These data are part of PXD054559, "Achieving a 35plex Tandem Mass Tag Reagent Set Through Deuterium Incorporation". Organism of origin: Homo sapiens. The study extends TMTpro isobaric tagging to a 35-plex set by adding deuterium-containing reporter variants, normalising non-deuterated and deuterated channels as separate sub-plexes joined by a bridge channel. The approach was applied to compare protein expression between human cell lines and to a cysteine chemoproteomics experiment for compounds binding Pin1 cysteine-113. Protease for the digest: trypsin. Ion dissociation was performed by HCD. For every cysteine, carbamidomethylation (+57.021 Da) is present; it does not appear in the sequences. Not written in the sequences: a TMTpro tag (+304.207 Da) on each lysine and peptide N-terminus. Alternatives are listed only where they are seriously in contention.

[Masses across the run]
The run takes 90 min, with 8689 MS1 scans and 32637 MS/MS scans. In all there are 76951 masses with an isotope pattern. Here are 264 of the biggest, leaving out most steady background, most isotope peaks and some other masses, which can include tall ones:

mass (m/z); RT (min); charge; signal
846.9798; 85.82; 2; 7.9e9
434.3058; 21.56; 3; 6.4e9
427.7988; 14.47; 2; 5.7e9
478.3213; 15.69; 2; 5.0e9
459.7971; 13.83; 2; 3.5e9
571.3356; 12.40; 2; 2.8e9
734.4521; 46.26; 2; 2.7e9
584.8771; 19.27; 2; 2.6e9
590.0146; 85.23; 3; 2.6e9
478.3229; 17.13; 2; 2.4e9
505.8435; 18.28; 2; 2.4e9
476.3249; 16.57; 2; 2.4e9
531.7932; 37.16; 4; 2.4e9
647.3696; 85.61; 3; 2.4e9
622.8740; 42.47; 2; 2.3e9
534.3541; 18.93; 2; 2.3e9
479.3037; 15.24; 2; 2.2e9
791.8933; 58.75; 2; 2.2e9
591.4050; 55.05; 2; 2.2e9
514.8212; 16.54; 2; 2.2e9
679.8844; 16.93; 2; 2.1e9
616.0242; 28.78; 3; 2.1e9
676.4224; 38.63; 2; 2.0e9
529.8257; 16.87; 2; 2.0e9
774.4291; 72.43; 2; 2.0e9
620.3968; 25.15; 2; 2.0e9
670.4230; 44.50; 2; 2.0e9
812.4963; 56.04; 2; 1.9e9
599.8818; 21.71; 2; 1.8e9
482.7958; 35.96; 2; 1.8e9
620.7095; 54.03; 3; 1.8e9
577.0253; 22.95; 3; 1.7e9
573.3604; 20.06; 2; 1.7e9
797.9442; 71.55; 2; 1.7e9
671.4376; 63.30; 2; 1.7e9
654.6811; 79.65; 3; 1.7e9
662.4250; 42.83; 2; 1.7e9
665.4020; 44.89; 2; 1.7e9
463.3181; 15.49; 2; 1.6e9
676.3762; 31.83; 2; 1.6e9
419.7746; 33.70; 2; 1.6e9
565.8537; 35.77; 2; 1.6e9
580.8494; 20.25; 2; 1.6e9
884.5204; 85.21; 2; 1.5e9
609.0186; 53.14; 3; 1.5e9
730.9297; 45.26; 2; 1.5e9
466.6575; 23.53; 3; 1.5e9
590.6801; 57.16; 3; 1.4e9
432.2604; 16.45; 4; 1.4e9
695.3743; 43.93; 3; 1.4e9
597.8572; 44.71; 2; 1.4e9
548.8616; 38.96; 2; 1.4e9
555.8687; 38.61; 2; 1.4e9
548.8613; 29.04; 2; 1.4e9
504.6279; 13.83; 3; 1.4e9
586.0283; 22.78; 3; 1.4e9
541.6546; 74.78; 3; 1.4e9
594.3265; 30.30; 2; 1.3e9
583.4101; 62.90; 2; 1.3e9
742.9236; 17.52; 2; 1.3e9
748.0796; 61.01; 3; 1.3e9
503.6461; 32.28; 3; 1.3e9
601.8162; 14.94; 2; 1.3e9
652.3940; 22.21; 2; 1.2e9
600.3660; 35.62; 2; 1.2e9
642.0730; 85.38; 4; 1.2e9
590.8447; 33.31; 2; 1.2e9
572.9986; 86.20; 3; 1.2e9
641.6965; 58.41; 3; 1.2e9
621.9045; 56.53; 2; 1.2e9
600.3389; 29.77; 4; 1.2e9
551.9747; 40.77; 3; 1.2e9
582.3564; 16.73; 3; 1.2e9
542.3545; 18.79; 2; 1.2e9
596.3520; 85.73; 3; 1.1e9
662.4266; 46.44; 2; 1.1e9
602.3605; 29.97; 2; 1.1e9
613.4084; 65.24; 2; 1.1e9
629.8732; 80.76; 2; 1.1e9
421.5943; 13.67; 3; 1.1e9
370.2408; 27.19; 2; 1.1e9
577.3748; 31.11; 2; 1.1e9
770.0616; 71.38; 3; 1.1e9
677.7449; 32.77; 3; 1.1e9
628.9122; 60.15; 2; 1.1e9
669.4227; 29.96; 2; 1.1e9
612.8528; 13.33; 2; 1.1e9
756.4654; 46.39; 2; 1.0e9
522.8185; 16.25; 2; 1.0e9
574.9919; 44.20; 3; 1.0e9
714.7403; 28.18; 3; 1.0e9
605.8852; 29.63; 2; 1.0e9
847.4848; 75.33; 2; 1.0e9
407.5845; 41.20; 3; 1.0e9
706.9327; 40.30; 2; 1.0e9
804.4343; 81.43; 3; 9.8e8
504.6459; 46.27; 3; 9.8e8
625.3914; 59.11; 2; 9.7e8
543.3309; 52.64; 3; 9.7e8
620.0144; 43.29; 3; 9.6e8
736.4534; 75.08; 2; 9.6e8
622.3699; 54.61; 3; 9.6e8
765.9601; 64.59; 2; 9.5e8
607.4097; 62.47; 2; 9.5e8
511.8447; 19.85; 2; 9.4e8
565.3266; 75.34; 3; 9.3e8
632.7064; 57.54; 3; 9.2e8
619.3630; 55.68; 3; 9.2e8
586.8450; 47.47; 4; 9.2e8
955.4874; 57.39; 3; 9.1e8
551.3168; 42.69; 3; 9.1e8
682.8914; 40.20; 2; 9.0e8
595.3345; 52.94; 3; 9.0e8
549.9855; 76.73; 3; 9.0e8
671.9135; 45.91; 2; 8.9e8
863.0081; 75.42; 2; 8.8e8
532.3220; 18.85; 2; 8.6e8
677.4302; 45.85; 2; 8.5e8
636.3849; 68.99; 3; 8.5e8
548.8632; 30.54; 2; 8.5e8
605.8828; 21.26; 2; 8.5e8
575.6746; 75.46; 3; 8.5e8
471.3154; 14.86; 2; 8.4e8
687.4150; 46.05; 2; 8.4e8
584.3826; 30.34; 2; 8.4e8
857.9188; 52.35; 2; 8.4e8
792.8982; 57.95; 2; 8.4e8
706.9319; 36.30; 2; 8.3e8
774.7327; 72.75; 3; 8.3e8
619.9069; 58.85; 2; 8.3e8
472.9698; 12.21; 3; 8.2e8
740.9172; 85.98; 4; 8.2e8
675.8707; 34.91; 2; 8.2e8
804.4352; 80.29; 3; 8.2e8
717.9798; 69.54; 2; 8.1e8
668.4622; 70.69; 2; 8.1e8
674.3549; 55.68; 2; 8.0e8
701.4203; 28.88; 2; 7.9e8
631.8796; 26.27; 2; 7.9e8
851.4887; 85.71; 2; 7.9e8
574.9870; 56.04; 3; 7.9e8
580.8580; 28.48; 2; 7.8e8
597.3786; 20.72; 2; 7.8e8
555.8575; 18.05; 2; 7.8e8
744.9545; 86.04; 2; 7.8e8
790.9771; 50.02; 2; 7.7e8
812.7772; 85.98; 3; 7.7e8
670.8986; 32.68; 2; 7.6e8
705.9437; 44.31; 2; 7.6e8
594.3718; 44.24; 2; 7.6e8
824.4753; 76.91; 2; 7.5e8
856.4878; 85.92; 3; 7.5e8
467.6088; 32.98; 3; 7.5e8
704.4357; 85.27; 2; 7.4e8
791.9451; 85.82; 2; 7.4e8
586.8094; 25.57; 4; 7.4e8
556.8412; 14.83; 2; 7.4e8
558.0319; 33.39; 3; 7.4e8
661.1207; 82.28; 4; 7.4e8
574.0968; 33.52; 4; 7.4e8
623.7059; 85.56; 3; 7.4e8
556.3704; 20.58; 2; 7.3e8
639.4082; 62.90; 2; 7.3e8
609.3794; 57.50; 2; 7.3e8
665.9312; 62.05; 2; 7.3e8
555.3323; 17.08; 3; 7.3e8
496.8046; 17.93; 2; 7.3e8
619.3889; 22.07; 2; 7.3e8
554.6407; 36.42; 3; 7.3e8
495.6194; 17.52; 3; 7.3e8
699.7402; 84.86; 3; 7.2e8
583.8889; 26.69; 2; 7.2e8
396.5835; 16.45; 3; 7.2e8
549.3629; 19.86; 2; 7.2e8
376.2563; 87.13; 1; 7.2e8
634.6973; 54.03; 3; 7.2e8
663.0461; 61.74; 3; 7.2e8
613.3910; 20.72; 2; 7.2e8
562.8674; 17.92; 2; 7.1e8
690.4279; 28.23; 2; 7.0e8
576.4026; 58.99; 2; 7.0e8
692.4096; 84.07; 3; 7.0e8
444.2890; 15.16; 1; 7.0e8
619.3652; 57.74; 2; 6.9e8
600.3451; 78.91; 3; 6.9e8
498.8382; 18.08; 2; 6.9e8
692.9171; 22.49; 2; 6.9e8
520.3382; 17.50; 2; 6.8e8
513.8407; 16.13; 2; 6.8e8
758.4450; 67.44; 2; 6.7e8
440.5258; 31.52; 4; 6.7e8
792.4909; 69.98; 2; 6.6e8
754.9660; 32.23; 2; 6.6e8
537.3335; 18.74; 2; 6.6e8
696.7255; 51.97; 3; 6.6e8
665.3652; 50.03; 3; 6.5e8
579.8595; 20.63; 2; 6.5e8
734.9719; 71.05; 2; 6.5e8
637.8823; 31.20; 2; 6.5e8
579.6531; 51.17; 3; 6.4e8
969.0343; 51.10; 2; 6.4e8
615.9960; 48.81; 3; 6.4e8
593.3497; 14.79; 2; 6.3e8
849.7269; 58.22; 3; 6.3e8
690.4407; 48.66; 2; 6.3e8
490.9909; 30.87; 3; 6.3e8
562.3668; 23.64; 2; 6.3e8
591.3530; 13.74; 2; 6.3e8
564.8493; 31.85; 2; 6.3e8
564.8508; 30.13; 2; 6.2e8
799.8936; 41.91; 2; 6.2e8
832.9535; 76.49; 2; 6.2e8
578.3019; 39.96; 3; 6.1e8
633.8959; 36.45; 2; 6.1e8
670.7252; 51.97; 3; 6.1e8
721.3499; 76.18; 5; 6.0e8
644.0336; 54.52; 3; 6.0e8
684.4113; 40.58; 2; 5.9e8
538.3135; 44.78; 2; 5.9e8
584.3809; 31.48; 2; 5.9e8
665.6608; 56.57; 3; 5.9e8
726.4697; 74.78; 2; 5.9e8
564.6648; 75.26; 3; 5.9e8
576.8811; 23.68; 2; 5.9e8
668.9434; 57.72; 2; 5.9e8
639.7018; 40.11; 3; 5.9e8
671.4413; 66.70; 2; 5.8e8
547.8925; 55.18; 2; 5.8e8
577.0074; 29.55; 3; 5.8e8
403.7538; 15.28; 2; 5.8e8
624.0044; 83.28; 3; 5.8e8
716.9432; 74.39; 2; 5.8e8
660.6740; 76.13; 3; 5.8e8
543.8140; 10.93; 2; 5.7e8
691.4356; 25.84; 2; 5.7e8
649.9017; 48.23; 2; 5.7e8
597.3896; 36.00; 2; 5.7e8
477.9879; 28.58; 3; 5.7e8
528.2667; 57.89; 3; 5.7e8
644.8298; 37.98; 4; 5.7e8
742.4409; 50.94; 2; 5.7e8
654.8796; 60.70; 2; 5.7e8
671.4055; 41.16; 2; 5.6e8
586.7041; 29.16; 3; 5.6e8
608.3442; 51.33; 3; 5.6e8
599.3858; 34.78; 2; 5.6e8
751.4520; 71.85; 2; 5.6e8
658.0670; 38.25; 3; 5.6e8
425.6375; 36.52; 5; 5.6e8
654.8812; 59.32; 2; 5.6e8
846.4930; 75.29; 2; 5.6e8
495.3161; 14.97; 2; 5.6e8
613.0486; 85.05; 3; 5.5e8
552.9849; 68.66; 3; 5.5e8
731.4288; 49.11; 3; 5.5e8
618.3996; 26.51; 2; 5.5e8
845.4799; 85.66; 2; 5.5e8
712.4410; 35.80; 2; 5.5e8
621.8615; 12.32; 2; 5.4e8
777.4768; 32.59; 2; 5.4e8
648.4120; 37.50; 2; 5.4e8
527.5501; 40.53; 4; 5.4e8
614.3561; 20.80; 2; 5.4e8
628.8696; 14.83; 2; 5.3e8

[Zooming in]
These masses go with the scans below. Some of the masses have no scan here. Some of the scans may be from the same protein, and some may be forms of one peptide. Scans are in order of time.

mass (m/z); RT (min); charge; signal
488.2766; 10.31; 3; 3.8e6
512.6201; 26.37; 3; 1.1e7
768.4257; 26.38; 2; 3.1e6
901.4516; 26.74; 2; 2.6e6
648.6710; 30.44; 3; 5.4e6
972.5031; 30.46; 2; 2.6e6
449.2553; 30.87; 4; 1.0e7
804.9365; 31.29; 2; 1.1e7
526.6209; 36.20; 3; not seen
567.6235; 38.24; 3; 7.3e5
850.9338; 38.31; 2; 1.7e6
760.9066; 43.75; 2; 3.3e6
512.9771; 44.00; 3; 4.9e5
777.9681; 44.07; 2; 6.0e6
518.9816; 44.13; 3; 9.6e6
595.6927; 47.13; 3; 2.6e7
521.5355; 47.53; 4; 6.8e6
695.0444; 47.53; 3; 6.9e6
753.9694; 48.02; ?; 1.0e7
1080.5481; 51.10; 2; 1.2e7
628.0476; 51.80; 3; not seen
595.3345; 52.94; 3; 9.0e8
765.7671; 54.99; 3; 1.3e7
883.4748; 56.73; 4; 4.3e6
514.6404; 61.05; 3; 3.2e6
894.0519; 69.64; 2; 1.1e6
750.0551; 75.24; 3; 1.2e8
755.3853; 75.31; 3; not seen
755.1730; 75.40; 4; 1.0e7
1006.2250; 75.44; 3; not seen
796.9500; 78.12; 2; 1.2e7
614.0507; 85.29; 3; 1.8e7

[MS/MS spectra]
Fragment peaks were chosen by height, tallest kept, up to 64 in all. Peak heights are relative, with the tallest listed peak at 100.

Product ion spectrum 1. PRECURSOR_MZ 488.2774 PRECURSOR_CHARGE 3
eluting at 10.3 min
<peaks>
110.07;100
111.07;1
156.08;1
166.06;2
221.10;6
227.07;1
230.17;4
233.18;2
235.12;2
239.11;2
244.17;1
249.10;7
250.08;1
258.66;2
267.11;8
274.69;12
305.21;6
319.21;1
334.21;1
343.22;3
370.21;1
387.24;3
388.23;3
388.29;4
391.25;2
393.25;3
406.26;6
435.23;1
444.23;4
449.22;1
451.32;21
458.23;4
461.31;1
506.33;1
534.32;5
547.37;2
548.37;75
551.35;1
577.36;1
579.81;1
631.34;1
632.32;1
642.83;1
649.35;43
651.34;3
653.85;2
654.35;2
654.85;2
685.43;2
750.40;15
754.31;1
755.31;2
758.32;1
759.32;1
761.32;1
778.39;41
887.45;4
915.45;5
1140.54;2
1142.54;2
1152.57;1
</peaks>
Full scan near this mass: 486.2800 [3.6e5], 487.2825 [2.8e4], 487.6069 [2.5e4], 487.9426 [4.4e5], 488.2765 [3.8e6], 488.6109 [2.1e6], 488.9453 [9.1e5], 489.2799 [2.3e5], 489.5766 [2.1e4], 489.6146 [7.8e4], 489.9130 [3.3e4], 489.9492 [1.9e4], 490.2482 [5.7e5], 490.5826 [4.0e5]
Fragment annotation: 110.07 H immonium; 548.37 y2; 649.35 b3; 778.39 b4; 451.32 y1; 750.40 a4; 274.69 y2²⁺; 267.11 internal EH; 249.10 internal EH-H2O; 406.26 b1; 305.21 whole tag; 534.32 b2; 915.45 b5; 458.23 b5²⁺; 887.45 a5; 343.22 y3²⁺; 685.43 y3; 239.11 internal EH-CO; 235.12 internal HP; 449.22 b5-H2O²⁺; 632.32 b3-NH3; 631.34 b3-H2O; 506.33 a2
Putative IDs:
1) TQDEHPK: 0.99
From: Set1/Ash2 histone methyltransferase complex subunit ASH2 (ASH2L, Q9UBL3)

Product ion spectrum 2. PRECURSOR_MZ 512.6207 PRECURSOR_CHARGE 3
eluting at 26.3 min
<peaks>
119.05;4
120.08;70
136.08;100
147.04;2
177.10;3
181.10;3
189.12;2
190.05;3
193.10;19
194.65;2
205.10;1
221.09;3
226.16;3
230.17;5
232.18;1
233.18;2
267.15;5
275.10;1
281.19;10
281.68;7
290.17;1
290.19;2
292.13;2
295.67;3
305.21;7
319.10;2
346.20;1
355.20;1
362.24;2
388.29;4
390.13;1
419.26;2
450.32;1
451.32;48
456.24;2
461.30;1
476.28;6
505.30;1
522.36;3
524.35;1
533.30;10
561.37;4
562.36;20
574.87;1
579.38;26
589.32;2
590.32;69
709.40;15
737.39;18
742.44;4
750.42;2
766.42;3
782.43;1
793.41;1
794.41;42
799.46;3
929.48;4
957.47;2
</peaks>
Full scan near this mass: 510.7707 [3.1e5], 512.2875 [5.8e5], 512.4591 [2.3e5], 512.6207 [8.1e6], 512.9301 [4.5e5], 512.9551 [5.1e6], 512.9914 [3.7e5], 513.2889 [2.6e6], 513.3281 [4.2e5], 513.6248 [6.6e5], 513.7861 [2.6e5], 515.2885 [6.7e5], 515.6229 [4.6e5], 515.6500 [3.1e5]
Fragment annotation: 136.08 Y immonium; 120.08 F immonium; 590.32 b5; 451.32 y1; 794.41 b7; 579.38 y2; 562.36 y2-NH3; 193.10 internal GY-CO; 737.39 b6; 709.40 a6; 533.30 b4; 281.68 y2-NH3²⁺; 305.21 whole tag; 476.28 b3; 561.37 y2-H2O; 929.48 a8; 742.44 y3; 799.46 y4; 226.16 y1²⁺; 221.09 internal GY; 766.42 a7; 177.10 internal GF-CO; 362.24 b1; 419.26 b2; 957.47 b8; 292.13 internal YQ; 290.19 y2²⁺; 205.10 internal GF; 505.30 a4; 782.43 y4-NH3
Putative IDs:
1) GGGGGFGYQK: 0.99
From: ATP-dependent RNA helicase DDX18 (DDX18, Q9NVP1)

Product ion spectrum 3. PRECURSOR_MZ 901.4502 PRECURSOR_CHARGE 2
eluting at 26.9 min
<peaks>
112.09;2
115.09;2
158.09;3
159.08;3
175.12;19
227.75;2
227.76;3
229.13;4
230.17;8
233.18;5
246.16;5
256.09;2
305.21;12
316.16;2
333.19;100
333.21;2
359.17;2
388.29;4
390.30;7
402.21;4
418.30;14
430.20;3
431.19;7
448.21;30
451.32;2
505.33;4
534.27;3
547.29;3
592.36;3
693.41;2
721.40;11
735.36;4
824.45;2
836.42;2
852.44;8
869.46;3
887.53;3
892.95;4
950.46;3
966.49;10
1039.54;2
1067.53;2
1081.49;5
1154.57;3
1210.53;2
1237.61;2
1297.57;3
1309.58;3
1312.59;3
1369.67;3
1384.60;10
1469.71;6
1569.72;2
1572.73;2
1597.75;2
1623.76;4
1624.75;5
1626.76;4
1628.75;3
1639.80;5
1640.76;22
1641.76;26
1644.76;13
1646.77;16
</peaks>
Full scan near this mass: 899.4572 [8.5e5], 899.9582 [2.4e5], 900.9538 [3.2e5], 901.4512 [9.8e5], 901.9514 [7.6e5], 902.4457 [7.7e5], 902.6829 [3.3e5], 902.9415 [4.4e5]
Fragment annotation: 333.19 y3; 448.21 y4; 175.12 y1; 418.30 b1; 305.21 whole tag; 721.40 b4; 966.49 b6; 1384.60 y13; 852.44 b5; 390.30 a1; 431.19 y4-NH3; 1469.71 b11; 1081.49 y10; 246.16 y2; 735.36 y7; 505.33 b2; 229.13 y2-NH3; 430.20 y4-H2O; 950.46 y9; 158.09 y1-NH3; 592.36 b3; 159.08 internal SA; 1154.57 b8; 547.29 y5; 1297.57 y12; 112.09 R-NH3 immonium; 1067.53 b7; 1237.61 b9-H2O; 836.42 y8; 693.41 a4; 316.16 y3-NH3; 1210.53 y11; 1039.54 a7; 824.45 a5
Putative IDs:
1) LSSEMNTSTVN(deam)SAR: 0.99
From: Lamin-B1 (LMNB1, P20700)

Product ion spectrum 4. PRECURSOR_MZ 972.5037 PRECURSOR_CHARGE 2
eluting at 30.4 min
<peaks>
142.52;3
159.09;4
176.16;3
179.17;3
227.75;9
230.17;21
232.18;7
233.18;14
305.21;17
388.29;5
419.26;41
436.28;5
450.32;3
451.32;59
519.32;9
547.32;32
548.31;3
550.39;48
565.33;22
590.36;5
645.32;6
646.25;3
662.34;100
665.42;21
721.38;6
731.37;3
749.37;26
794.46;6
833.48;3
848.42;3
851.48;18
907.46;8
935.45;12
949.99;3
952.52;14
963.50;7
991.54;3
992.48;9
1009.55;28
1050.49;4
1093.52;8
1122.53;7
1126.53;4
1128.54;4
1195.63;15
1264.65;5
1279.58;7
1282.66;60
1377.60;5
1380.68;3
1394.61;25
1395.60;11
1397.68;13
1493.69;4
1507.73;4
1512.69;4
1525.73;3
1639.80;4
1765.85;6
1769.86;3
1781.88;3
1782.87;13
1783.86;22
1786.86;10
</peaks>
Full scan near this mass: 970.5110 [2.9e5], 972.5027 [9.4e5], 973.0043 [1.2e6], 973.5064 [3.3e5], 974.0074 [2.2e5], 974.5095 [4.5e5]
Fragment annotation: 662.34 b3; 1282.66 y9; 451.32 y1; 550.39 y2; 419.26 b1; 547.32 b2; 1009.55 y7; 749.37 b4; 1394.61 b10; 665.42 y3; 851.48 y5; 305.21 whole tag; 1195.63 y8; 952.52 y6; 1397.68 y10; 935.45 b5; 519.32 a2; 992.48 b6; 907.46 a5; 1093.52 b7; 1279.58 b9; 963.50 precursor-H2O²⁺; 721.38 a4; 645.32 b3-NH3; 794.46 y4; 1264.65 y9-H2O; 1493.69 b11; 159.09 W immonium; 1507.73 y11-H2O; 991.54 y7-H2O; 1525.73 y11; 731.37 b4-H2O
Putative IDs:
1) NQN(deam)SWGTGEDVK: 0.99
From: Lamin-B1 (LMNB1, P20700)

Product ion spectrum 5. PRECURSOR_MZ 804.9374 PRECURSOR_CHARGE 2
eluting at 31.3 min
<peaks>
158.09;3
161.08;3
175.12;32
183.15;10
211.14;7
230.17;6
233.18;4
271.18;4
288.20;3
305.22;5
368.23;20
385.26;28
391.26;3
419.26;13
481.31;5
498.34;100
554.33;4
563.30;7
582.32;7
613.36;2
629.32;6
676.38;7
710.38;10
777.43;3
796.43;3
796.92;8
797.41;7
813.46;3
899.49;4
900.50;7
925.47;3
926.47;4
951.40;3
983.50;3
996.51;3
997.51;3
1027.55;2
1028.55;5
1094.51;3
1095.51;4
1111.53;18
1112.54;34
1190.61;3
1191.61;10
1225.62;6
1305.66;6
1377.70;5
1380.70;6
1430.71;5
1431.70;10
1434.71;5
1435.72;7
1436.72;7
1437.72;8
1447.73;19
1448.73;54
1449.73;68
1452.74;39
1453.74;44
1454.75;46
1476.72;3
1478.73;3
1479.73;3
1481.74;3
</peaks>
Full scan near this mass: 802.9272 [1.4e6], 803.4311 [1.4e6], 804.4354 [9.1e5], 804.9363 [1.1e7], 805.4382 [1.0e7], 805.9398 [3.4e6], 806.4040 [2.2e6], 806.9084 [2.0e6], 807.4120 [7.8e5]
Fragment annotation: 498.34 y4; 175.12 y1; 385.26 y3; 368.23 y3-NH3; 1111.53 b7; 419.26 b1; 710.38 b3; 797.41 b4; 582.32 b2; 305.22 whole tag; 481.31 y4-NH3; 899.49 y8; 271.18 y2-NH3; 554.33 a2; 288.20 y2; 796.43 precursor-NH3²⁺; 1094.51 b7-NH3; 391.26 a1; 925.47 b5; 1190.61 y10; 997.51 b6+i; 158.09 y1-NH3; 996.51 b6; 613.36 y5; 1027.55 y9
Putative IDs:
1) NYQSQADIPIR: 0.99
From: Zinc finger protein 638 (ZNF638, Q14966)

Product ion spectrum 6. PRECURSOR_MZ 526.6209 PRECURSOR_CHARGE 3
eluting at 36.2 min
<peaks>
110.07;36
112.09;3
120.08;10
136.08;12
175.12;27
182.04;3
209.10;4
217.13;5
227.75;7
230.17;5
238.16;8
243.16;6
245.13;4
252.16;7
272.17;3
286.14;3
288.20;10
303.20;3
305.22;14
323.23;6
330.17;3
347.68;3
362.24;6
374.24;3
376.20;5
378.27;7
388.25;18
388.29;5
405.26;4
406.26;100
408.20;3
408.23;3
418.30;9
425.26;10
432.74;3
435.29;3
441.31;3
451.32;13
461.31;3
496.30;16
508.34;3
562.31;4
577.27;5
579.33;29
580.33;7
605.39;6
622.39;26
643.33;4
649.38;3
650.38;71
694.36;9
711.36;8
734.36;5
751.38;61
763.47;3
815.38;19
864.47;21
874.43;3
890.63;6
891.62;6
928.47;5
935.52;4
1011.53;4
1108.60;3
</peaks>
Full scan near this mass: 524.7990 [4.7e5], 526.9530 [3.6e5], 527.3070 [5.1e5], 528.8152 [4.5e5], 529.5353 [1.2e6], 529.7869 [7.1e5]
Fragment annotation: 406.26 b1; 650.38 b3; 751.38 y7-CH4SO; 110.07 H immonium; 579.33 y5-CH4SO; 175.12 y1; 622.39 a3; 864.47 y8-CH4SO; 815.38 y7; 496.30 y4; 305.22 whole tag; 120.08 F immonium; 288.20 y2; 425.26 y3; 694.36 y6-CH4SO; 378.27 a1; 217.13 internal PF-CO; 928.47 y8; 376.20 y7-CH4SO²⁺; 935.52 b6; 209.10 internal AH; 1011.53 y9-CH4SO; 245.13 internal PF; 643.33 y5; 763.47 b4; 408.20 y7²⁺; 286.14 internal LGD; 1108.60 y10-CH4SO; 408.23 y3-NH3; 112.09 R-NH3 immonium
Putative IDs:
1) TPFLGDM(ox)AHIR: 0.99
From: 5'-nucleotidase domain-containing protein 2 (NT5DC2, Q9H857)

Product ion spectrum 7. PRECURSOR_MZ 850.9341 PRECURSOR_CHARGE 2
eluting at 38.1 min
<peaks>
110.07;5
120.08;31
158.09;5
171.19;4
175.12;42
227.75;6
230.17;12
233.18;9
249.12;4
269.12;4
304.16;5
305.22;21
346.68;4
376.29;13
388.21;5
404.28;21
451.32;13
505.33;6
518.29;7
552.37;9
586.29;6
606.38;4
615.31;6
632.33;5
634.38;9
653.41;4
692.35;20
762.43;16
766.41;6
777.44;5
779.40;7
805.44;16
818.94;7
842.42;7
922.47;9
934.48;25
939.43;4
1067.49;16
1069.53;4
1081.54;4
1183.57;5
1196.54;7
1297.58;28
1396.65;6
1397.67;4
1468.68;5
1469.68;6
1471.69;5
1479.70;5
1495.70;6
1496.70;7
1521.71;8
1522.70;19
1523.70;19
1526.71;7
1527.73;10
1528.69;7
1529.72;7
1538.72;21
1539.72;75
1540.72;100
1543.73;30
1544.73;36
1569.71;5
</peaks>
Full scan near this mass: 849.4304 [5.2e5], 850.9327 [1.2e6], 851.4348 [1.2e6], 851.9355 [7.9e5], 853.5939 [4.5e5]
Fragment annotation: 175.12 y1; 120.08 F immonium; 1297.58 y10; 305.22 whole tag; 404.28 b1; 762.43 b4; 1067.49 y8; 376.29 a1; 634.38 b3; 922.47 b5; 518.29 y4; 779.40 y6; 842.42 precursor-NH3²⁺; 1196.54 y9; 505.33 b2; 615.31 y5-NH3; 1183.57 b7; 158.09 y1-NH3; 632.33 y5; 304.16 y2; 939.43 y7; 606.38 a3; 1069.53 b6
Putative IDs:
1) VTEQCFNTLER: 0.99
From: Integrator complex subunit 10 (INTS10, Q9NVR2)

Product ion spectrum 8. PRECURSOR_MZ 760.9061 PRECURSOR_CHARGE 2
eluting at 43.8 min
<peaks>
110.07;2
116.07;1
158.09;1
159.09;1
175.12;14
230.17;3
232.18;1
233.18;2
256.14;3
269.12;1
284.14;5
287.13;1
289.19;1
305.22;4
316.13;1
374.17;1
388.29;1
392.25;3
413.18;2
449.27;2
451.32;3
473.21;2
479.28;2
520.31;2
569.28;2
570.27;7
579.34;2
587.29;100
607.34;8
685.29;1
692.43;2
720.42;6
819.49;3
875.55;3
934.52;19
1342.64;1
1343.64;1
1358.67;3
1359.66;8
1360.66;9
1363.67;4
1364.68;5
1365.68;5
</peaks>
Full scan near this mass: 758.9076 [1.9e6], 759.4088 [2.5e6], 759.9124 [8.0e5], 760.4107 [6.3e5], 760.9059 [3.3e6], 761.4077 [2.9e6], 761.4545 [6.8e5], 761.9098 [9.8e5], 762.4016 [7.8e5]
Fragment annotation: 587.29 y4; 934.52 b6; 175.12 y1; 607.34 b3; 570.27 y4-NH3; 720.42 b4; 284.14 internal PW; 305.22 whole tag; 392.25 b1; 256.14 internal PW-CO; 819.49 b5; 413.18 internal PWE; 692.43 a4; 479.28 b2; 569.28 y4-H2O; 579.34 a3; 473.21 y3-NH3; 287.13 y2-NH3; 158.09 y1-NH3; 685.29 y5-NH3; 159.09 W immonium; 316.13 internal WE
Putative IDs:
1) SSQIVDPWER: 0.99
From: Integrator complex subunit 10 (INTS10, Q9NVR2)

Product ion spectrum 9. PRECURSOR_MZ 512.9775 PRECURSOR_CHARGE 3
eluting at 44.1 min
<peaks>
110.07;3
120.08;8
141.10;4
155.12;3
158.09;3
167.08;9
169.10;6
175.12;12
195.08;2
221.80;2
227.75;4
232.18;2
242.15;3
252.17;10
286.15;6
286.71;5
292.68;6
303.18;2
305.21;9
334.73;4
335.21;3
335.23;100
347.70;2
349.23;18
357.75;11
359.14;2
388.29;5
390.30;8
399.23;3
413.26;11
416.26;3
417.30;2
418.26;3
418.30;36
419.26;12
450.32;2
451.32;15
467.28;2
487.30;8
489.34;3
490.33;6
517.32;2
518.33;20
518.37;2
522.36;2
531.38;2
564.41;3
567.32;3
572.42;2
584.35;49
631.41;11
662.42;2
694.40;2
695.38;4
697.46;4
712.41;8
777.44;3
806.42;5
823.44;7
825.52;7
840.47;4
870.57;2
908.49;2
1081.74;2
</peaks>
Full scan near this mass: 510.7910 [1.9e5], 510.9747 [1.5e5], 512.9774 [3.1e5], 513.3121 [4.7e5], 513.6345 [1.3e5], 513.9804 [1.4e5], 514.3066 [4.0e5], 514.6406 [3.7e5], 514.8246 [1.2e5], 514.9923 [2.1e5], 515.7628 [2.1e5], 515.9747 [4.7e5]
Fragment annotation: 584.35 y5; 418.30 b1; 175.12 y1; 305.21 whole tag; 712.41 y6; 390.30 a1; 487.30 y4; 825.52 b5; 823.44 y7-NH3; 286.15 y2-NH3; 292.68 y5²⁺; 697.46 b4; 840.47 y7; 695.38 y6-NH3; 416.26 y3; 567.32 y5-NH3; 399.23 y3-NH3; 158.09 y1-NH3; 572.42 a3; 531.38 b2; 303.18 y2
Putative IDs:
1) LLS(-h2o)PQQPALQR: 0.90
From: Myocyte-specific enhancer factor 2D (MEF2D, Q14814)

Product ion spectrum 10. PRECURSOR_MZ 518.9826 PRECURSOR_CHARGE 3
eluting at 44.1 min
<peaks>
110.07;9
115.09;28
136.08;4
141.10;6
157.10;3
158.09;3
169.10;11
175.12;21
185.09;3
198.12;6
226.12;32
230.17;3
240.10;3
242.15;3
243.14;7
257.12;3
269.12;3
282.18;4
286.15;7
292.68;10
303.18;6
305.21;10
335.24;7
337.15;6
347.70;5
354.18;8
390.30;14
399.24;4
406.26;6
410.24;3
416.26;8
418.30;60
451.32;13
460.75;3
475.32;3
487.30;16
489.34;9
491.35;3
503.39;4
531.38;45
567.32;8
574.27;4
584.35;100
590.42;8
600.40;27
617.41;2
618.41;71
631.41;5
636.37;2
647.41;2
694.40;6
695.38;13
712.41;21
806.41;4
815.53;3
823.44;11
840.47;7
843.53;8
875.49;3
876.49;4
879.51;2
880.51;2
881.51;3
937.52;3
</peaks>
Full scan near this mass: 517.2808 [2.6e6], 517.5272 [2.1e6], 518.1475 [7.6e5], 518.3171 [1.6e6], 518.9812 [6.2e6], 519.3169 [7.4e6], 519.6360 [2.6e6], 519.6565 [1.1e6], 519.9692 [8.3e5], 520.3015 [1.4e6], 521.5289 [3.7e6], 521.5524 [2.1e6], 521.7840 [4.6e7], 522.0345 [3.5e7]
Relative to scan 9, the neutral mass is about 18.02 Da heavier. Recurring here: scan 9's y1, y2, y3, y4, y5, y5²⁺, y6 and y7. Moved by the same mass: that scan's b5 to 843.53.
Fragment annotation: 584.35 y5; 618.41 b3; 418.30 b1; 531.38 b2; 226.12 internal PQ; 600.40 b3-H2O; 712.41 y6; 175.12 y1; 487.30 y4; 390.30 a1; 695.38 y6-NH3; 823.44 y7-NH3; 169.10 internal PA; 305.21 whole tag; 292.68 y5²⁺; 567.32 y5-NH3; 590.42 a3; 354.18 internal PQQ; 416.26 y3; 843.53 b5; 286.15 y2-NH3; 840.47 y7; 198.12 internal PQ-CO; 141.10 internal PA-CO; 303.18 y2; 282.18 internal PAL; 399.24 y3-NH3; 503.39 a2; 937.52 y8; 815.53 a5; 410.24 internal QPAL; 242.15 internal LQ; 185.09 internal SP; 460.75 y8-NH3²⁺; 257.12 internal QQ; 157.10 internal SP-CO; 158.09 y1-NH3
Putative IDs:
1) LLSPQQPALQR: 0.99
From: Myocyte-specific enhancer factor 2D (MEF2D, Q14814)

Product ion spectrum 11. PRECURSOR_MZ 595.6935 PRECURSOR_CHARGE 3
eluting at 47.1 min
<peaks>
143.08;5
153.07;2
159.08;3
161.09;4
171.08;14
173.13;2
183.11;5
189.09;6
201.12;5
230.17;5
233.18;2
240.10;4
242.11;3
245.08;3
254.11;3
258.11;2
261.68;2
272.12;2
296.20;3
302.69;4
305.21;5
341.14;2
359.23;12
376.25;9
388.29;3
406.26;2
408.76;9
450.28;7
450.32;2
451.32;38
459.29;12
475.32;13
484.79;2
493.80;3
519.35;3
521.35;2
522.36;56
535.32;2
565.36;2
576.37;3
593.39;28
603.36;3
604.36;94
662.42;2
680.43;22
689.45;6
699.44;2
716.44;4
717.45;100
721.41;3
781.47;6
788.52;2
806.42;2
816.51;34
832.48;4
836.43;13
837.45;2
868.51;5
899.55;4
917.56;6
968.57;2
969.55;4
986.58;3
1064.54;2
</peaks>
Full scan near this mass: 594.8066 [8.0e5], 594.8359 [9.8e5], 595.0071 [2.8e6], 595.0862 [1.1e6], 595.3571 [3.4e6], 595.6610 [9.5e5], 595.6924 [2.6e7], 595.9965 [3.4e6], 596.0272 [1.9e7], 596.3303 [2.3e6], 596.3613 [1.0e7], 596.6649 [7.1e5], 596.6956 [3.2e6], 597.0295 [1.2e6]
Fragment annotation: 717.45 b4; 604.36 b3; 522.36 y2; 451.32 y1; 816.51 b5; 593.39 y3; 680.43 y4; 171.08 internal TS-H2O; 475.32 b2; 376.25 b1; 689.45 a4; 781.47 y5; 189.09 internal TS; 917.56 b6; 183.11 internal VT-H2O; 868.51 y6; 201.12 internal VT; 143.08 internal AA; 305.21 whole tag; 161.09 internal TS-CO; 899.55 b6-H2O; 969.55 y7; 576.37 a3; 986.58 b7-H2O; 159.08 internal SA; 662.42 y4-H2O; 699.44 b4-H2O; 261.68 y2²⁺; 173.13 internal VT-CO; 788.52 a5
Putative IDs:
1) AVEIVTSTSAAK: 0.99
From: Zinc finger protein 638 (ZNF638, Q14966)

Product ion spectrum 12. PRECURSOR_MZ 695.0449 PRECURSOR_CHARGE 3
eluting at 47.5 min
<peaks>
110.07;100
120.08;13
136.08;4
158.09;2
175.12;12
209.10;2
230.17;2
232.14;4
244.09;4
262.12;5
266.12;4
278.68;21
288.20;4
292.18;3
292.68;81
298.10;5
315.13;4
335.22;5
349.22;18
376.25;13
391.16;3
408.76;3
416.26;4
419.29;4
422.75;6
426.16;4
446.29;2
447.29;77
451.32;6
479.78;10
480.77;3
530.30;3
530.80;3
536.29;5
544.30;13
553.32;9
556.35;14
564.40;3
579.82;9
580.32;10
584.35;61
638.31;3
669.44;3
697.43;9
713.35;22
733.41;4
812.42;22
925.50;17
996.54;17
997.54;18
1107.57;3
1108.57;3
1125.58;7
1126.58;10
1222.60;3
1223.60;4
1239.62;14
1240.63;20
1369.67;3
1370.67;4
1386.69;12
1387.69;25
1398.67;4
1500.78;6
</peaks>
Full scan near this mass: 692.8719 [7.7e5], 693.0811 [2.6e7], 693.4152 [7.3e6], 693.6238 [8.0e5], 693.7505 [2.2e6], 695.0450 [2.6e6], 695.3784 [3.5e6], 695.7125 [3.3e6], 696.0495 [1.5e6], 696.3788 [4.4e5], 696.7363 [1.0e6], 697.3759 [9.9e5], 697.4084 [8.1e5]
Fragment annotation: 110.07 H immonium; 292.68 b3²⁺; 447.29 b2; 584.35 b3; 713.35 y5; 812.42 y6; 1240.63 y10+i; 349.22 b4²⁺; 997.54 y8+i; 996.54 y8; 925.50 y7; 1239.62 y10; 556.35 a3; 376.25 b1; 120.08 F immonium; 544.30 b7²⁺; 175.12 y1; 1386.69 y11; 1126.58 y9+i; 479.78 b6²⁺; 580.32 b8²⁺+i; 579.82 b8²⁺; 553.32 y4; 697.43 b4; 1125.58 y9; 422.75 b5²⁺; 298.10 internal CH; 536.29 y4-NH3; 262.12 internal FN; 426.16 internal CHQ; 416.26 y3; 315.13 internal NEA; 244.09 internal NE; 1370.67 y11-NH3+i; 419.29 a2; 1223.60 y10-NH3+i; 288.20 y2; 266.12 internal HQ; 1108.57 y9-NH3; 1107.57 y9-H2O; 391.16 internal FNE; 1369.67 y11-NH3; 1222.60 y10-NH3; 669.44 a4; 209.10 internal AH; 158.09 y1-NH3
Putative IDs:
1) AAHIFNEALVCHQIR: 0.99
From: Unconventional myosin-Ib (MYO1B, O43795)

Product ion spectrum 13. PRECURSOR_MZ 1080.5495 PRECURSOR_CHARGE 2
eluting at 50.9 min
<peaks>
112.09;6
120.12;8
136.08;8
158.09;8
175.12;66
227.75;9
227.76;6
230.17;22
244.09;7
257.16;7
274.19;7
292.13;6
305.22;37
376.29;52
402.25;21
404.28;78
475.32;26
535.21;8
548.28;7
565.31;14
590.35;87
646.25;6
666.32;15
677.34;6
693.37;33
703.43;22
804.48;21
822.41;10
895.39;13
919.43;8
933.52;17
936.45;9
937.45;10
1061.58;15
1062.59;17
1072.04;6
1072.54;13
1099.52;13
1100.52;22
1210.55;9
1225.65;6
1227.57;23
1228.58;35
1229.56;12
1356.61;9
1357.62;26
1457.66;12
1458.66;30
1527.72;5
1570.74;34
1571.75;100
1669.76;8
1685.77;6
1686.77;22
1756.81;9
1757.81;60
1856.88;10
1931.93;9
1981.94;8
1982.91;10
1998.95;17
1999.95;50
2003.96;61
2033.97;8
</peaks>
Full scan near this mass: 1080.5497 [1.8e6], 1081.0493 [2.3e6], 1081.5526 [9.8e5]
Fragment annotation: 590.35 b3; 404.28 b1; 175.12 y1; 376.29 a1; 305.22 whole tag; 1228.58 y10+i; 1570.74 y13; 693.37 y6; 475.32 b2; 1227.57 y10; 703.43 b4; 402.25 y4; 804.48 b5; 1062.59 b7+i; 933.52 b6; 1061.58 b7; 565.31 y5; 1099.52 y9; 1072.54 precursor-NH3²⁺+i; 1457.66 y12; 937.45 y8+i; 822.41 y7; 1356.61 y11; 1210.55 y10-NH3; 936.45 y8; 1756.81 y15; 535.21 internal EQYN; 136.08 Y immonium; 919.43 y8-NH3; 158.09 y1-NH3; 548.28 y5-NH3; 274.19 y2; 257.16 y2-NH3; 244.09 internal NE; 1072.04 precursor-NH3²⁺; 112.09 R-NH3 immonium; 292.13 internal QY; 1685.77 y14
Putative IDs:
1) VADLTEQYNEQYGAVR: 0.99
From: RNA-binding protein 4 (RBM4, Q9BWF3)

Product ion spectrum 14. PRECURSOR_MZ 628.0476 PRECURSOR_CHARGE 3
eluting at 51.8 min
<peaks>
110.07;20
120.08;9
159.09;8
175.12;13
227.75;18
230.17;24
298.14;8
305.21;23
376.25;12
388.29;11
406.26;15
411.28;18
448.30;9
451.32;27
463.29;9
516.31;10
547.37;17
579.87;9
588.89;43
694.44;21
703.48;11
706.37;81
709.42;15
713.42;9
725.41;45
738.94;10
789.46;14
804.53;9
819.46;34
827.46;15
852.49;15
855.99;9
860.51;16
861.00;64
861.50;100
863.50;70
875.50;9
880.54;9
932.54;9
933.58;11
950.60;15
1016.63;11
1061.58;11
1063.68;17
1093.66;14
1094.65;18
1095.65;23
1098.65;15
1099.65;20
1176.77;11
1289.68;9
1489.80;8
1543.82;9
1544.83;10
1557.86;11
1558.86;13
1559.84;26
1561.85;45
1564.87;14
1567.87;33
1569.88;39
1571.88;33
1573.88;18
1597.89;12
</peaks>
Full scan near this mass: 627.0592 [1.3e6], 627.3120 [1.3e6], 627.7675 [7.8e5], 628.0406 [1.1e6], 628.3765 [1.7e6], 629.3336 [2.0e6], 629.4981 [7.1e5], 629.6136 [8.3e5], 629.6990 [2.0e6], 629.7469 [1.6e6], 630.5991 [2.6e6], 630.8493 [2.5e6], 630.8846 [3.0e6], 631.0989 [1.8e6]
Fragment annotation: 706.37 b4; 588.89 y7²⁺; 819.46 b5; 451.32 y1; 305.21 whole tag; 411.28 y4²⁺; 1063.68 y6; 950.60 y5; 406.26 b1; 933.58 y5-NH3; 1176.77 y7; 1061.58 b7; 703.48 y3-NH3; 738.94 y10²⁺; 804.53 y4-NH3; 932.54 b6
Putative IDs:
1) TNADIIETLRK: 0.99
From: Myocyte-specific enhancer factor 2D (MEF2D, Q14814)

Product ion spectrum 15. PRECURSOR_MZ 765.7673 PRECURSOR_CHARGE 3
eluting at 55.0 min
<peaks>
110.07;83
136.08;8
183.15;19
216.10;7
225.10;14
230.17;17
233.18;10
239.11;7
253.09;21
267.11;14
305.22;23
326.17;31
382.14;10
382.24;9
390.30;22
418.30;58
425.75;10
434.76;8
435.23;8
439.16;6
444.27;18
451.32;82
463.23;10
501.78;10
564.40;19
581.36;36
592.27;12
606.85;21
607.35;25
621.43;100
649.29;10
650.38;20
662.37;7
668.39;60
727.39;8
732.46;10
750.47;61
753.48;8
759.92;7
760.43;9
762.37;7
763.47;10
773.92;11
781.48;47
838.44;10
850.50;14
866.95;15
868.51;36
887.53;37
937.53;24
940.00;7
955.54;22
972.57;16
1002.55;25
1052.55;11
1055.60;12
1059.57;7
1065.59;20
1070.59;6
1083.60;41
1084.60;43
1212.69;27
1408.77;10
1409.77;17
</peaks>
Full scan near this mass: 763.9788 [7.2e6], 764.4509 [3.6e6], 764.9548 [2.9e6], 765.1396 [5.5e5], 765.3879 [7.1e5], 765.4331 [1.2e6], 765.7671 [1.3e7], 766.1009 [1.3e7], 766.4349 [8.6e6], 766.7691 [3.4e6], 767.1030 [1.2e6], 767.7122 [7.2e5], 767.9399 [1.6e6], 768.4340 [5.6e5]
Fragment annotation: 621.43 y3; 110.07 H immonium; 451.32 y1; 750.47 y4; 668.39 b3; 418.30 b1; 781.48 b4; 1084.60 b7+i; 1083.60 b7; 887.53 y5; 868.51 b5; 581.36 b2; 326.17 internal PID; 1212.69 y8; 607.35 y8²⁺+i; 1002.55 y6; 937.53 b6-H2O; 305.22 whole tag; 390.30 a1; 955.54 b6; 606.85 y8²⁺; 253.09 internal DH; 650.38 b3-H2O; 1065.59 b7-H2O; 564.40 y2; 444.27 y5²⁺; 1409.77 y10-H2O; 225.10 internal DH-CO; 267.11 internal HE; 850.50 b5-H2O; 1055.60 a7; 592.27 internal PIDHE; 463.23 internal PIDH; 1408.77 b10; 649.29 internal PIDHEG; 732.46 y4-H2O; 763.47 b4-H2O; 501.78 y6²⁺; 382.14 internal DHE; 753.48 a4; 136.08 Y immonium; 662.37 y9-NH3²⁺; 239.11 internal HE-CO; 216.10 internal SQ; 439.16 internal DHEG
Putative IDs:
1) IYSLSSQPIDHEGIK: 0.99
From: Phosphofurin acidic cluster sorting protein 1 (PACS1, Q6VY07)

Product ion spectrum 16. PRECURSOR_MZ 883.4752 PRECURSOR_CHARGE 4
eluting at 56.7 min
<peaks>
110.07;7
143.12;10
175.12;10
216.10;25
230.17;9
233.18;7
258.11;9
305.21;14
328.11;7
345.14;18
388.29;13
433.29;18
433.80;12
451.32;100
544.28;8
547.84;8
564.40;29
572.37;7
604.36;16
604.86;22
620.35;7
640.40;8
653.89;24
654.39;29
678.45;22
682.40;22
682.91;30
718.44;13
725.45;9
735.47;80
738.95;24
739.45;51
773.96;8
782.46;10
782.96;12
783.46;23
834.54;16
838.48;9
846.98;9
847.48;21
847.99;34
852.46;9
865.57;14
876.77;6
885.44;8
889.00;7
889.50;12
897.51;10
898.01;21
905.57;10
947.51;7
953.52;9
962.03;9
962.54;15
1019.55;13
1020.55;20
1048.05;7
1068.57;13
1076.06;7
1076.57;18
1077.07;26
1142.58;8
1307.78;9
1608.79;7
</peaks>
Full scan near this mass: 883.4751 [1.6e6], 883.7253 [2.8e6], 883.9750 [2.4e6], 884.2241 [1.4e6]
Fragment annotation: 451.32 y1; 735.47 y4; 682.91 b7²⁺+i; 654.39 b6²⁺+i; 564.40 y2; 216.10 internal SQ; 738.95 b8²⁺; 653.89 b6²⁺; 682.40 b7²⁺; 678.45 y3; 604.86 b5²⁺+i; 898.01 b11²⁺+i; 433.29 b2²⁺; 345.14 internal TQN(deam); 834.54 y5; 604.36 b5²⁺; 305.21 whole tag; 865.57 b2; 718.44 y4-NH3; 889.50 b11-NH3²⁺+i; 782.96 b9²⁺+i; 782.46 b9²⁺; 897.51 b11²⁺; 905.57 y6; 846.98 b10²⁺; 258.11 internal QE; 838.48 b10-NH3²⁺; 773.96 b9-NH3²⁺; 889.00 b11-NH3²⁺; 1076.06 b15²⁺
Putative IDs:
1) QKPMNVGLSETQN(deam)GGMSQEAVGNIK: 0.55
2) QKPMN(deam)VGLSETQNGGMSQEAVGNIK: 0.20
3) QKPMNVGLSETQ(deam)NGGMSQEAVGNIK: 0.10
The doubt is over which residue is modified.
From: ATP-dependent RNA helicase DDX18 (DDX18, Q9NVP1)

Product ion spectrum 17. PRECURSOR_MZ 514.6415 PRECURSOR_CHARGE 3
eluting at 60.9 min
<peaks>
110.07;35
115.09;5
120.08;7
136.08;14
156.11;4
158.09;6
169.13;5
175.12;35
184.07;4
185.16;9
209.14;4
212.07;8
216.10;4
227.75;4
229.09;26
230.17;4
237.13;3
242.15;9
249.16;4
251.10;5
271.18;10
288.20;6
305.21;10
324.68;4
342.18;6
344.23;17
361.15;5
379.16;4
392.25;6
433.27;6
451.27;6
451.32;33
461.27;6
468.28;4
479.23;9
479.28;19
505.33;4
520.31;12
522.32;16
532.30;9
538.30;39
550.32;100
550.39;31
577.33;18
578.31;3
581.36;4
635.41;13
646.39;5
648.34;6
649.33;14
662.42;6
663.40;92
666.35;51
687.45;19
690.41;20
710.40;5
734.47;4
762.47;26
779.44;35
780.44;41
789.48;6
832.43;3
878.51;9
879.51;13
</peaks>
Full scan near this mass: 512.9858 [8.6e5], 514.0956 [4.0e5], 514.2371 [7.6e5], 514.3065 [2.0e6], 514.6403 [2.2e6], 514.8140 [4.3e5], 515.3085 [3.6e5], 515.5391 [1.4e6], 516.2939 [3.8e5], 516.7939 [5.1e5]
Fragment annotation: 550.32 b3; 663.40 b4; 666.35 y5; 780.44 y6+i; 538.30 y4; 779.44 y6; 175.12 y1; 762.47 b5; 479.28 b2; 522.32 a3; 649.33 y5-NH3; 136.08 Y immonium; 635.41 a4; 879.51 y7+i; 305.21 whole tag; 271.18 y2-NH3; 242.15 internal IQ; 878.51 y7; 532.30 b3-H2O; 648.34 y5-H2O; 392.25 b1; 461.27 b2-H2O; 451.27 y3; 288.20 y2; 158.09 y1-NH3; 251.10 internal SY; 361.15 internal QSY-H2O; 216.10 internal QS; 324.68 y5-H2O²⁺; 379.16 internal QSY; 734.47 a5
Putative IDs:
1) SSALVIQSYIR isolated at M+1: 0.99
From: Unconventional myosin-Ib (MYO1B, O43795)

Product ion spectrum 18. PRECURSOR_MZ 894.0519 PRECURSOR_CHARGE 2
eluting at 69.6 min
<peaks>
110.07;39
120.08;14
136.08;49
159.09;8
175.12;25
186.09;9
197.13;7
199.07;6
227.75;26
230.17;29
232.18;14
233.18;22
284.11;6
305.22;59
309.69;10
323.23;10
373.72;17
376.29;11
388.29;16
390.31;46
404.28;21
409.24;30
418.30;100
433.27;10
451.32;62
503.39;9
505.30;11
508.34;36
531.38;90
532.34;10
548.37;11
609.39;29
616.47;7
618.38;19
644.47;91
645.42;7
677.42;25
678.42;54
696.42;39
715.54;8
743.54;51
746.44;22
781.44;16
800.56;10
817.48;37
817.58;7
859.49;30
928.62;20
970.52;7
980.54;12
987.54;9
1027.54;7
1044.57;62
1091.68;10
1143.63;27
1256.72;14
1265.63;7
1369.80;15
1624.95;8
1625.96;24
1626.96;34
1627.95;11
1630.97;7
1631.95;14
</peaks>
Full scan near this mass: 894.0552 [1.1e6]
Fragment annotation: 418.30 b1; 644.47 b3; 531.38 b2; 451.32 y1; 1044.57 y7; 305.22 whole tag; 678.42 y4-H2O; 743.54 b4; 136.08 Y immonium; 390.31 a1; 696.42 y4; 508.34 y2; 859.49 y5; 609.39 y3; 1143.63 y8; 928.62 b6; 1369.80 y10; 1256.72 y9; 1091.68 b7; 800.56 b5; 987.54 y6; 503.39 a2; 186.09 internal GQ; 715.54 a4; 970.52 y6-NH3; 1027.54 y7-NH3; 616.47 a3
Putative IDs:
1) ILLVGQYSTGK: 0.99
From: EH domain-containing protein 4 (EHD4, Q9H223)

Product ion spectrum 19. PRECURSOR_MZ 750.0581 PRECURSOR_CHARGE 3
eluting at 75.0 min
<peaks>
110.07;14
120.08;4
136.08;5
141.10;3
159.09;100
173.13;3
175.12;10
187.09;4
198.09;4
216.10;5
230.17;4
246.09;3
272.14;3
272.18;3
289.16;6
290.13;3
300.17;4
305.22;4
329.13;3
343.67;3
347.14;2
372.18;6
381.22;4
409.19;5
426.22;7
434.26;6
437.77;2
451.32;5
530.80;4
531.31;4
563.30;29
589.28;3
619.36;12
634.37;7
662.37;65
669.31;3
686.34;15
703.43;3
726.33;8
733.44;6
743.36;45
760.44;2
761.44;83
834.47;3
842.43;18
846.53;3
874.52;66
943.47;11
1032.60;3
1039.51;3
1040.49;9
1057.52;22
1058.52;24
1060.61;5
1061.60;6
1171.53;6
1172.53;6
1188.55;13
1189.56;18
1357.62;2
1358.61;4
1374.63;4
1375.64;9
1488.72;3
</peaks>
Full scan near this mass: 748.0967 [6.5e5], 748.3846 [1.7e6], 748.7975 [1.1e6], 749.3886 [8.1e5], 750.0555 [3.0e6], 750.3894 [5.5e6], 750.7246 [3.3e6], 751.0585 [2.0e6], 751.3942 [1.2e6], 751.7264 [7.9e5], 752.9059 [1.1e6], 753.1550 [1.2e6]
Fragment annotation: 159.09 W immonium; 761.44 b4; 874.52 b5; 662.37 b3; 743.36 y6; 563.30 b2; 1058.52 y9+i; 1057.52 y9; 842.43 y7; 1189.56 y10+i; 686.34 y5; 110.07 H immonium; 1188.55 y10; 943.47 y8; 175.12 y1; 1040.49 y9-NH3; 726.33 y6-NH3; 634.37 a3; 426.22 y3; 289.16 y2; 1061.60 b6+i; 434.26 b1; 1172.53 y10-NH3+i; 733.44 a4; 1171.53 y10-NH3; 372.18 y6²⁺; 1060.61 b6; 216.10 internal NT; 136.08 Y immonium; 409.19 y3-NH3; 1374.63 y11; 300.17 internal LW; 198.09 internal NT-H2O; 1358.61 y11-NH3+i; 305.22 whole tag; 846.53 a5; 589.28 y4; 669.31 y5-NH3; 246.09 internal MN; 329.13 internal MNT-H2O; 343.67 y5²⁺; 272.18 internal LW-CO; 1032.60 a6; 1039.51 y9-H2O; 272.14 y2-NH3; 1357.62 y11-NH3; 347.14 internal MNT
Putative IDs:
1) EEVVLWMNTVGPYHNR: 0.99
From: Transmembrane 9 superfamily member 3 (TM9SF3, Q9HD45)

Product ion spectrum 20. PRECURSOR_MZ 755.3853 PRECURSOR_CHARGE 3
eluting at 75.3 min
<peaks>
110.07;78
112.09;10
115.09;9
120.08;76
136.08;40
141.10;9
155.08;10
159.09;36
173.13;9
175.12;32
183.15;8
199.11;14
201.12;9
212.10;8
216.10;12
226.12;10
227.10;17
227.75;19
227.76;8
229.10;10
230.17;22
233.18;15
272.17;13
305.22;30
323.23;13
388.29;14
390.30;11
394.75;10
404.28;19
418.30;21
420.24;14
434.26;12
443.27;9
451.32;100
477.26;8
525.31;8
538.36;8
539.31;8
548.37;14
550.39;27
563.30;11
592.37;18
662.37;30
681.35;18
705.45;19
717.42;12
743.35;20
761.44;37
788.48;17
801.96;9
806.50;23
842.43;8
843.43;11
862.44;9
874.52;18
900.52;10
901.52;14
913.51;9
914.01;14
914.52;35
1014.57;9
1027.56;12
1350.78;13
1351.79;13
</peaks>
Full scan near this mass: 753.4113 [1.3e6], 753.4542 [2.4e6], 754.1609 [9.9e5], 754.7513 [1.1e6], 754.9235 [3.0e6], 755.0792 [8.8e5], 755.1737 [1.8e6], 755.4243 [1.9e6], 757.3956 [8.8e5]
Relative to scan 19, the neutral mass is about 15.98 Da heavier. Recurring here: scan 19's b1, b2, b3, b4, b5, y1, y6 and y7.
Fragment annotation: 110.07 H immonium; 136.08 Y immonium; 761.44 b4; 159.09 W immonium; 175.12 y1; 305.22 whole tag; 662.37 b3; 743.35 y6; 874.52 b5; 434.26 b1; 563.30 b2; 112.09 R-NH3 immonium; 842.43 y7
Putative IDs:
1) EEVVLWM(ox)NTVGPYHNR: 0.99
From: Transmembrane 9 superfamily member 3 (TM9SF3, Q9HD45)

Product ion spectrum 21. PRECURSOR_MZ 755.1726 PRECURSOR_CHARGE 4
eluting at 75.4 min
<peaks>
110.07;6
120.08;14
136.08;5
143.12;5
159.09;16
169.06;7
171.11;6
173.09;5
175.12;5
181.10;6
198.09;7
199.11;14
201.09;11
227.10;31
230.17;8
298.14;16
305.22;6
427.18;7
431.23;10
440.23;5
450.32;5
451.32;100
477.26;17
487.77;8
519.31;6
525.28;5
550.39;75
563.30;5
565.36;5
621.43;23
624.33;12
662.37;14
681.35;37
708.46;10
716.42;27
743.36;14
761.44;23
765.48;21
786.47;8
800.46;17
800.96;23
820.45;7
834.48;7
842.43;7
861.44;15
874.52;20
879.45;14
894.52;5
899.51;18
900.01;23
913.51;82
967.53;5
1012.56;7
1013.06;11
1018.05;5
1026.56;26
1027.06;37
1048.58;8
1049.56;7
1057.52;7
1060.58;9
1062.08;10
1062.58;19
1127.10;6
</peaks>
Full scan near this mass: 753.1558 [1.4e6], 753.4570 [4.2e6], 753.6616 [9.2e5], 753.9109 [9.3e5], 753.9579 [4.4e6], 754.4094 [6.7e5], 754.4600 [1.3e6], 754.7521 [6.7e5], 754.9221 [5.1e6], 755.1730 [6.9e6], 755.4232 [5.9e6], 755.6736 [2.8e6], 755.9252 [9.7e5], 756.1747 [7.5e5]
Fragment annotation: 451.32 y1; 913.51 b15²⁺; 550.39 y2; 681.35 b4; 1027.06 b17²⁺+i; 227.10 internal PE; 716.42 b11²⁺; 1026.56 b17²⁺; 800.96 b13²⁺+i; 621.43 y3; 765.48 y5; 1062.58 b18²⁺+i; 477.26 b2; 800.46 b13²⁺; 298.14 internal APE; 861.44 b6-H2O; 879.45 b6; 120.08 F immonium; 199.11 internal PT; 624.33 b3; 1013.06 y17²⁺; 201.09 internal EA; 708.46 y4; 1062.08 b18²⁺; 1049.56 b8; 427.18 internal EPEA; 305.22 whole tag; 181.10 internal PT-H2O; 171.11 internal LG; 143.12 internal LG-CO; 1018.05 b17-NH3²⁺; 173.09 internal EA-CO; 894.52 y6
Putative IDs:
1) GDFGPTLGLLRPAPEPEAEGSAVK isolated at M+1: 0.99
From: Myocyte-specific enhancer factor 2D (MEF2D, Q14814)

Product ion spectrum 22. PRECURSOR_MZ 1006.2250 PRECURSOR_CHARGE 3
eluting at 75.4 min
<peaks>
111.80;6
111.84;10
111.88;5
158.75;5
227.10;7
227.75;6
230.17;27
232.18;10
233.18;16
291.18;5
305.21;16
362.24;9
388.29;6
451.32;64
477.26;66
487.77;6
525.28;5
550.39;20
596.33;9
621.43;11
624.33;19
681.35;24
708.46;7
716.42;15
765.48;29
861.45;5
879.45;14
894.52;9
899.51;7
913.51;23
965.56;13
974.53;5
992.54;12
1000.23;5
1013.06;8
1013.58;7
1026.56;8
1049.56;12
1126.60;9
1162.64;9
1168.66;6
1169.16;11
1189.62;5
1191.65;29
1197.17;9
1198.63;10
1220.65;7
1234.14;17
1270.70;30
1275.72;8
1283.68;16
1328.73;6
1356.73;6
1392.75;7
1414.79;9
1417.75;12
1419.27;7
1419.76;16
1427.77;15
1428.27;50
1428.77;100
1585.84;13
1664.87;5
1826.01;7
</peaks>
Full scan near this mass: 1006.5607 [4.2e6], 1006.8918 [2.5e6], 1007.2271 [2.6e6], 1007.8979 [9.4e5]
Fragment annotation: 477.26 b2; 451.32 y1; 1270.70 y22²⁺; 1191.65 y9; 765.48 y5; 681.35 b4; 913.51 b15²⁺; 550.39 y2; 624.33 b3; 1234.14 b22²⁺; 305.21 whole tag; 1283.68 b23²⁺; 716.42 b11²⁺; 879.45 b6; 965.56 y7; 1585.84 y13; 1417.75 y11; 992.54 b7; 1049.56 b8; 621.43 y3; 1169.16 y20²⁺+i; 1198.63 b21²⁺; 1197.17 y21²⁺; 596.33 y9²⁺; 1162.64 b9; 1414.79 b11-NH3; 894.52 y6; 1126.60 b19²⁺; 362.24 b1; 1275.72 b10; 1026.56 b17²⁺; 1013.06 y17²⁺; 1826.01 b15; 227.10 internal PE; 708.46 y4; 1168.66 y20²⁺; 1000.23 precursor-H2O³⁺; 861.45 b6-H2O; 974.53 b7-H2O; 1189.62 b21-H2O²⁺
Putative IDs:
1) GDFGPTLGLLRPAPEPEAEGSAVK: 0.99
From: Myocyte-specific enhancer factor 2D (MEF2D, Q14814)

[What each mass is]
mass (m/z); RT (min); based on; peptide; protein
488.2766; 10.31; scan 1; TQDEHPK; ASH2L
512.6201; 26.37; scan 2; GGGGGFGYQK; DDX18
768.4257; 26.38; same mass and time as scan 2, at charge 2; GGGGGFGYQK; DDX18
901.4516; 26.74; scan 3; LSSEMNTSTVN(deam)SAR; LMNB1
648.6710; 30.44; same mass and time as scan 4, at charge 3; NQN(deam)SWGTGEDVK; LMNB1
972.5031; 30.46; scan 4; NQN(deam)SWGTGEDVK; LMNB1
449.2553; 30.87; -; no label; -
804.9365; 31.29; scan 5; NYQSQADIPIR; ZNF638
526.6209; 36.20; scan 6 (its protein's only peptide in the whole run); TPFLGDM(ox)AHIR; NT5DC2 (rests on one peptide)
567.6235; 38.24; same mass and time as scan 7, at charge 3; VTEQCFNTLER; INTS10
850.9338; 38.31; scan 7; VTEQCFNTLER; INTS10
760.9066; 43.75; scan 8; SSQIVDPWER; INTS10
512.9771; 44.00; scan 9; LLS(-h2o)PQQPALQR; MEF2D
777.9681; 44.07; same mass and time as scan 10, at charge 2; LLSPQQPALQR; MEF2D
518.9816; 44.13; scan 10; LLSPQQPALQR; MEF2D
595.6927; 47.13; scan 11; AVEIVTSTSAAK; ZNF638
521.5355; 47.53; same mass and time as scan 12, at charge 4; AAHIFNEALVCHQIR; MYO1B
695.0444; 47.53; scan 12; AAHIFNEALVCHQIR; MYO1B
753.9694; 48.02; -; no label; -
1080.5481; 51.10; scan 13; VADLTEQYNEQYGAVR; RBM4
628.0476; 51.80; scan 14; TNADIIETLRK; MEF2D
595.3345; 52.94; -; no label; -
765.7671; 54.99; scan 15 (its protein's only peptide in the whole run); IYSLSSQPIDHEGIK; PACS1 (rests on one peptide)
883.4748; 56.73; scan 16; QKPMNVGLSETQN(deam)GGMSQEAVGNIK (site uncertain); DDX18
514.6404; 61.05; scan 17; SSALVIQSYIR isolated at M+1; MYO1B
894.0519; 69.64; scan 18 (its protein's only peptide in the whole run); ILLVGQYSTGK; EHD4 (rests on one peptide)
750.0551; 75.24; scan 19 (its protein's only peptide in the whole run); EEVVLWMNTVGPYHNR; TM9SF3 (rests on one peptide)
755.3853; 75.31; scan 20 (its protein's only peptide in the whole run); EEVVLWM(ox)NTVGPYHNR; TM9SF3 (rests on one peptide)
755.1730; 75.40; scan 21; GDFGPTLGLLRPAPEPEAEGSAVK isolated at M+1; MEF2D
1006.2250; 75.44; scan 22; GDFGPTLGLLRPAPEPEAEGSAVK; MEF2D
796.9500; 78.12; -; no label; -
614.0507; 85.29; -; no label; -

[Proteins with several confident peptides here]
- Scans 2 and 16: 2 peptides of ATP-dependent RNA helicase DDX18 (DDX18, Q9NVP1). These scans cover residues 58-82 and 636-645 of its 670 residues.
- Scans 3 and 4: 2 peptides of Lamin-B1 (LMNB1, P20700). These scans cover residues 277-290 and 517-528 of its 586 residues.
- Scans 5 and 11: 2 peptides of Zinc finger protein 638 (ZNF638, Q14966). These scans cover residues 372-382 and 783-794 of its 1978 residues.
- Scans 7 and 8: 2 peptides of Integrator complex subunit 10 (INTS10, Q9NVR2). These scans cover residues 118-128 and 249-258 of its 710 residues.
- Scans 9, 10, 14, 21 and 22: 3 peptides of Myocyte-specific enhancer factor 2D (MEF2D, Q14814). These scans cover residues 80-90, 178-188 and 488-511 of its 521 residues.
- Scans 12 and 17: 2 peptides of Unconventional myosin-Ib (MYO1B, O43795). These scans cover residues 603-617 and 752-762 of its 1136 residues.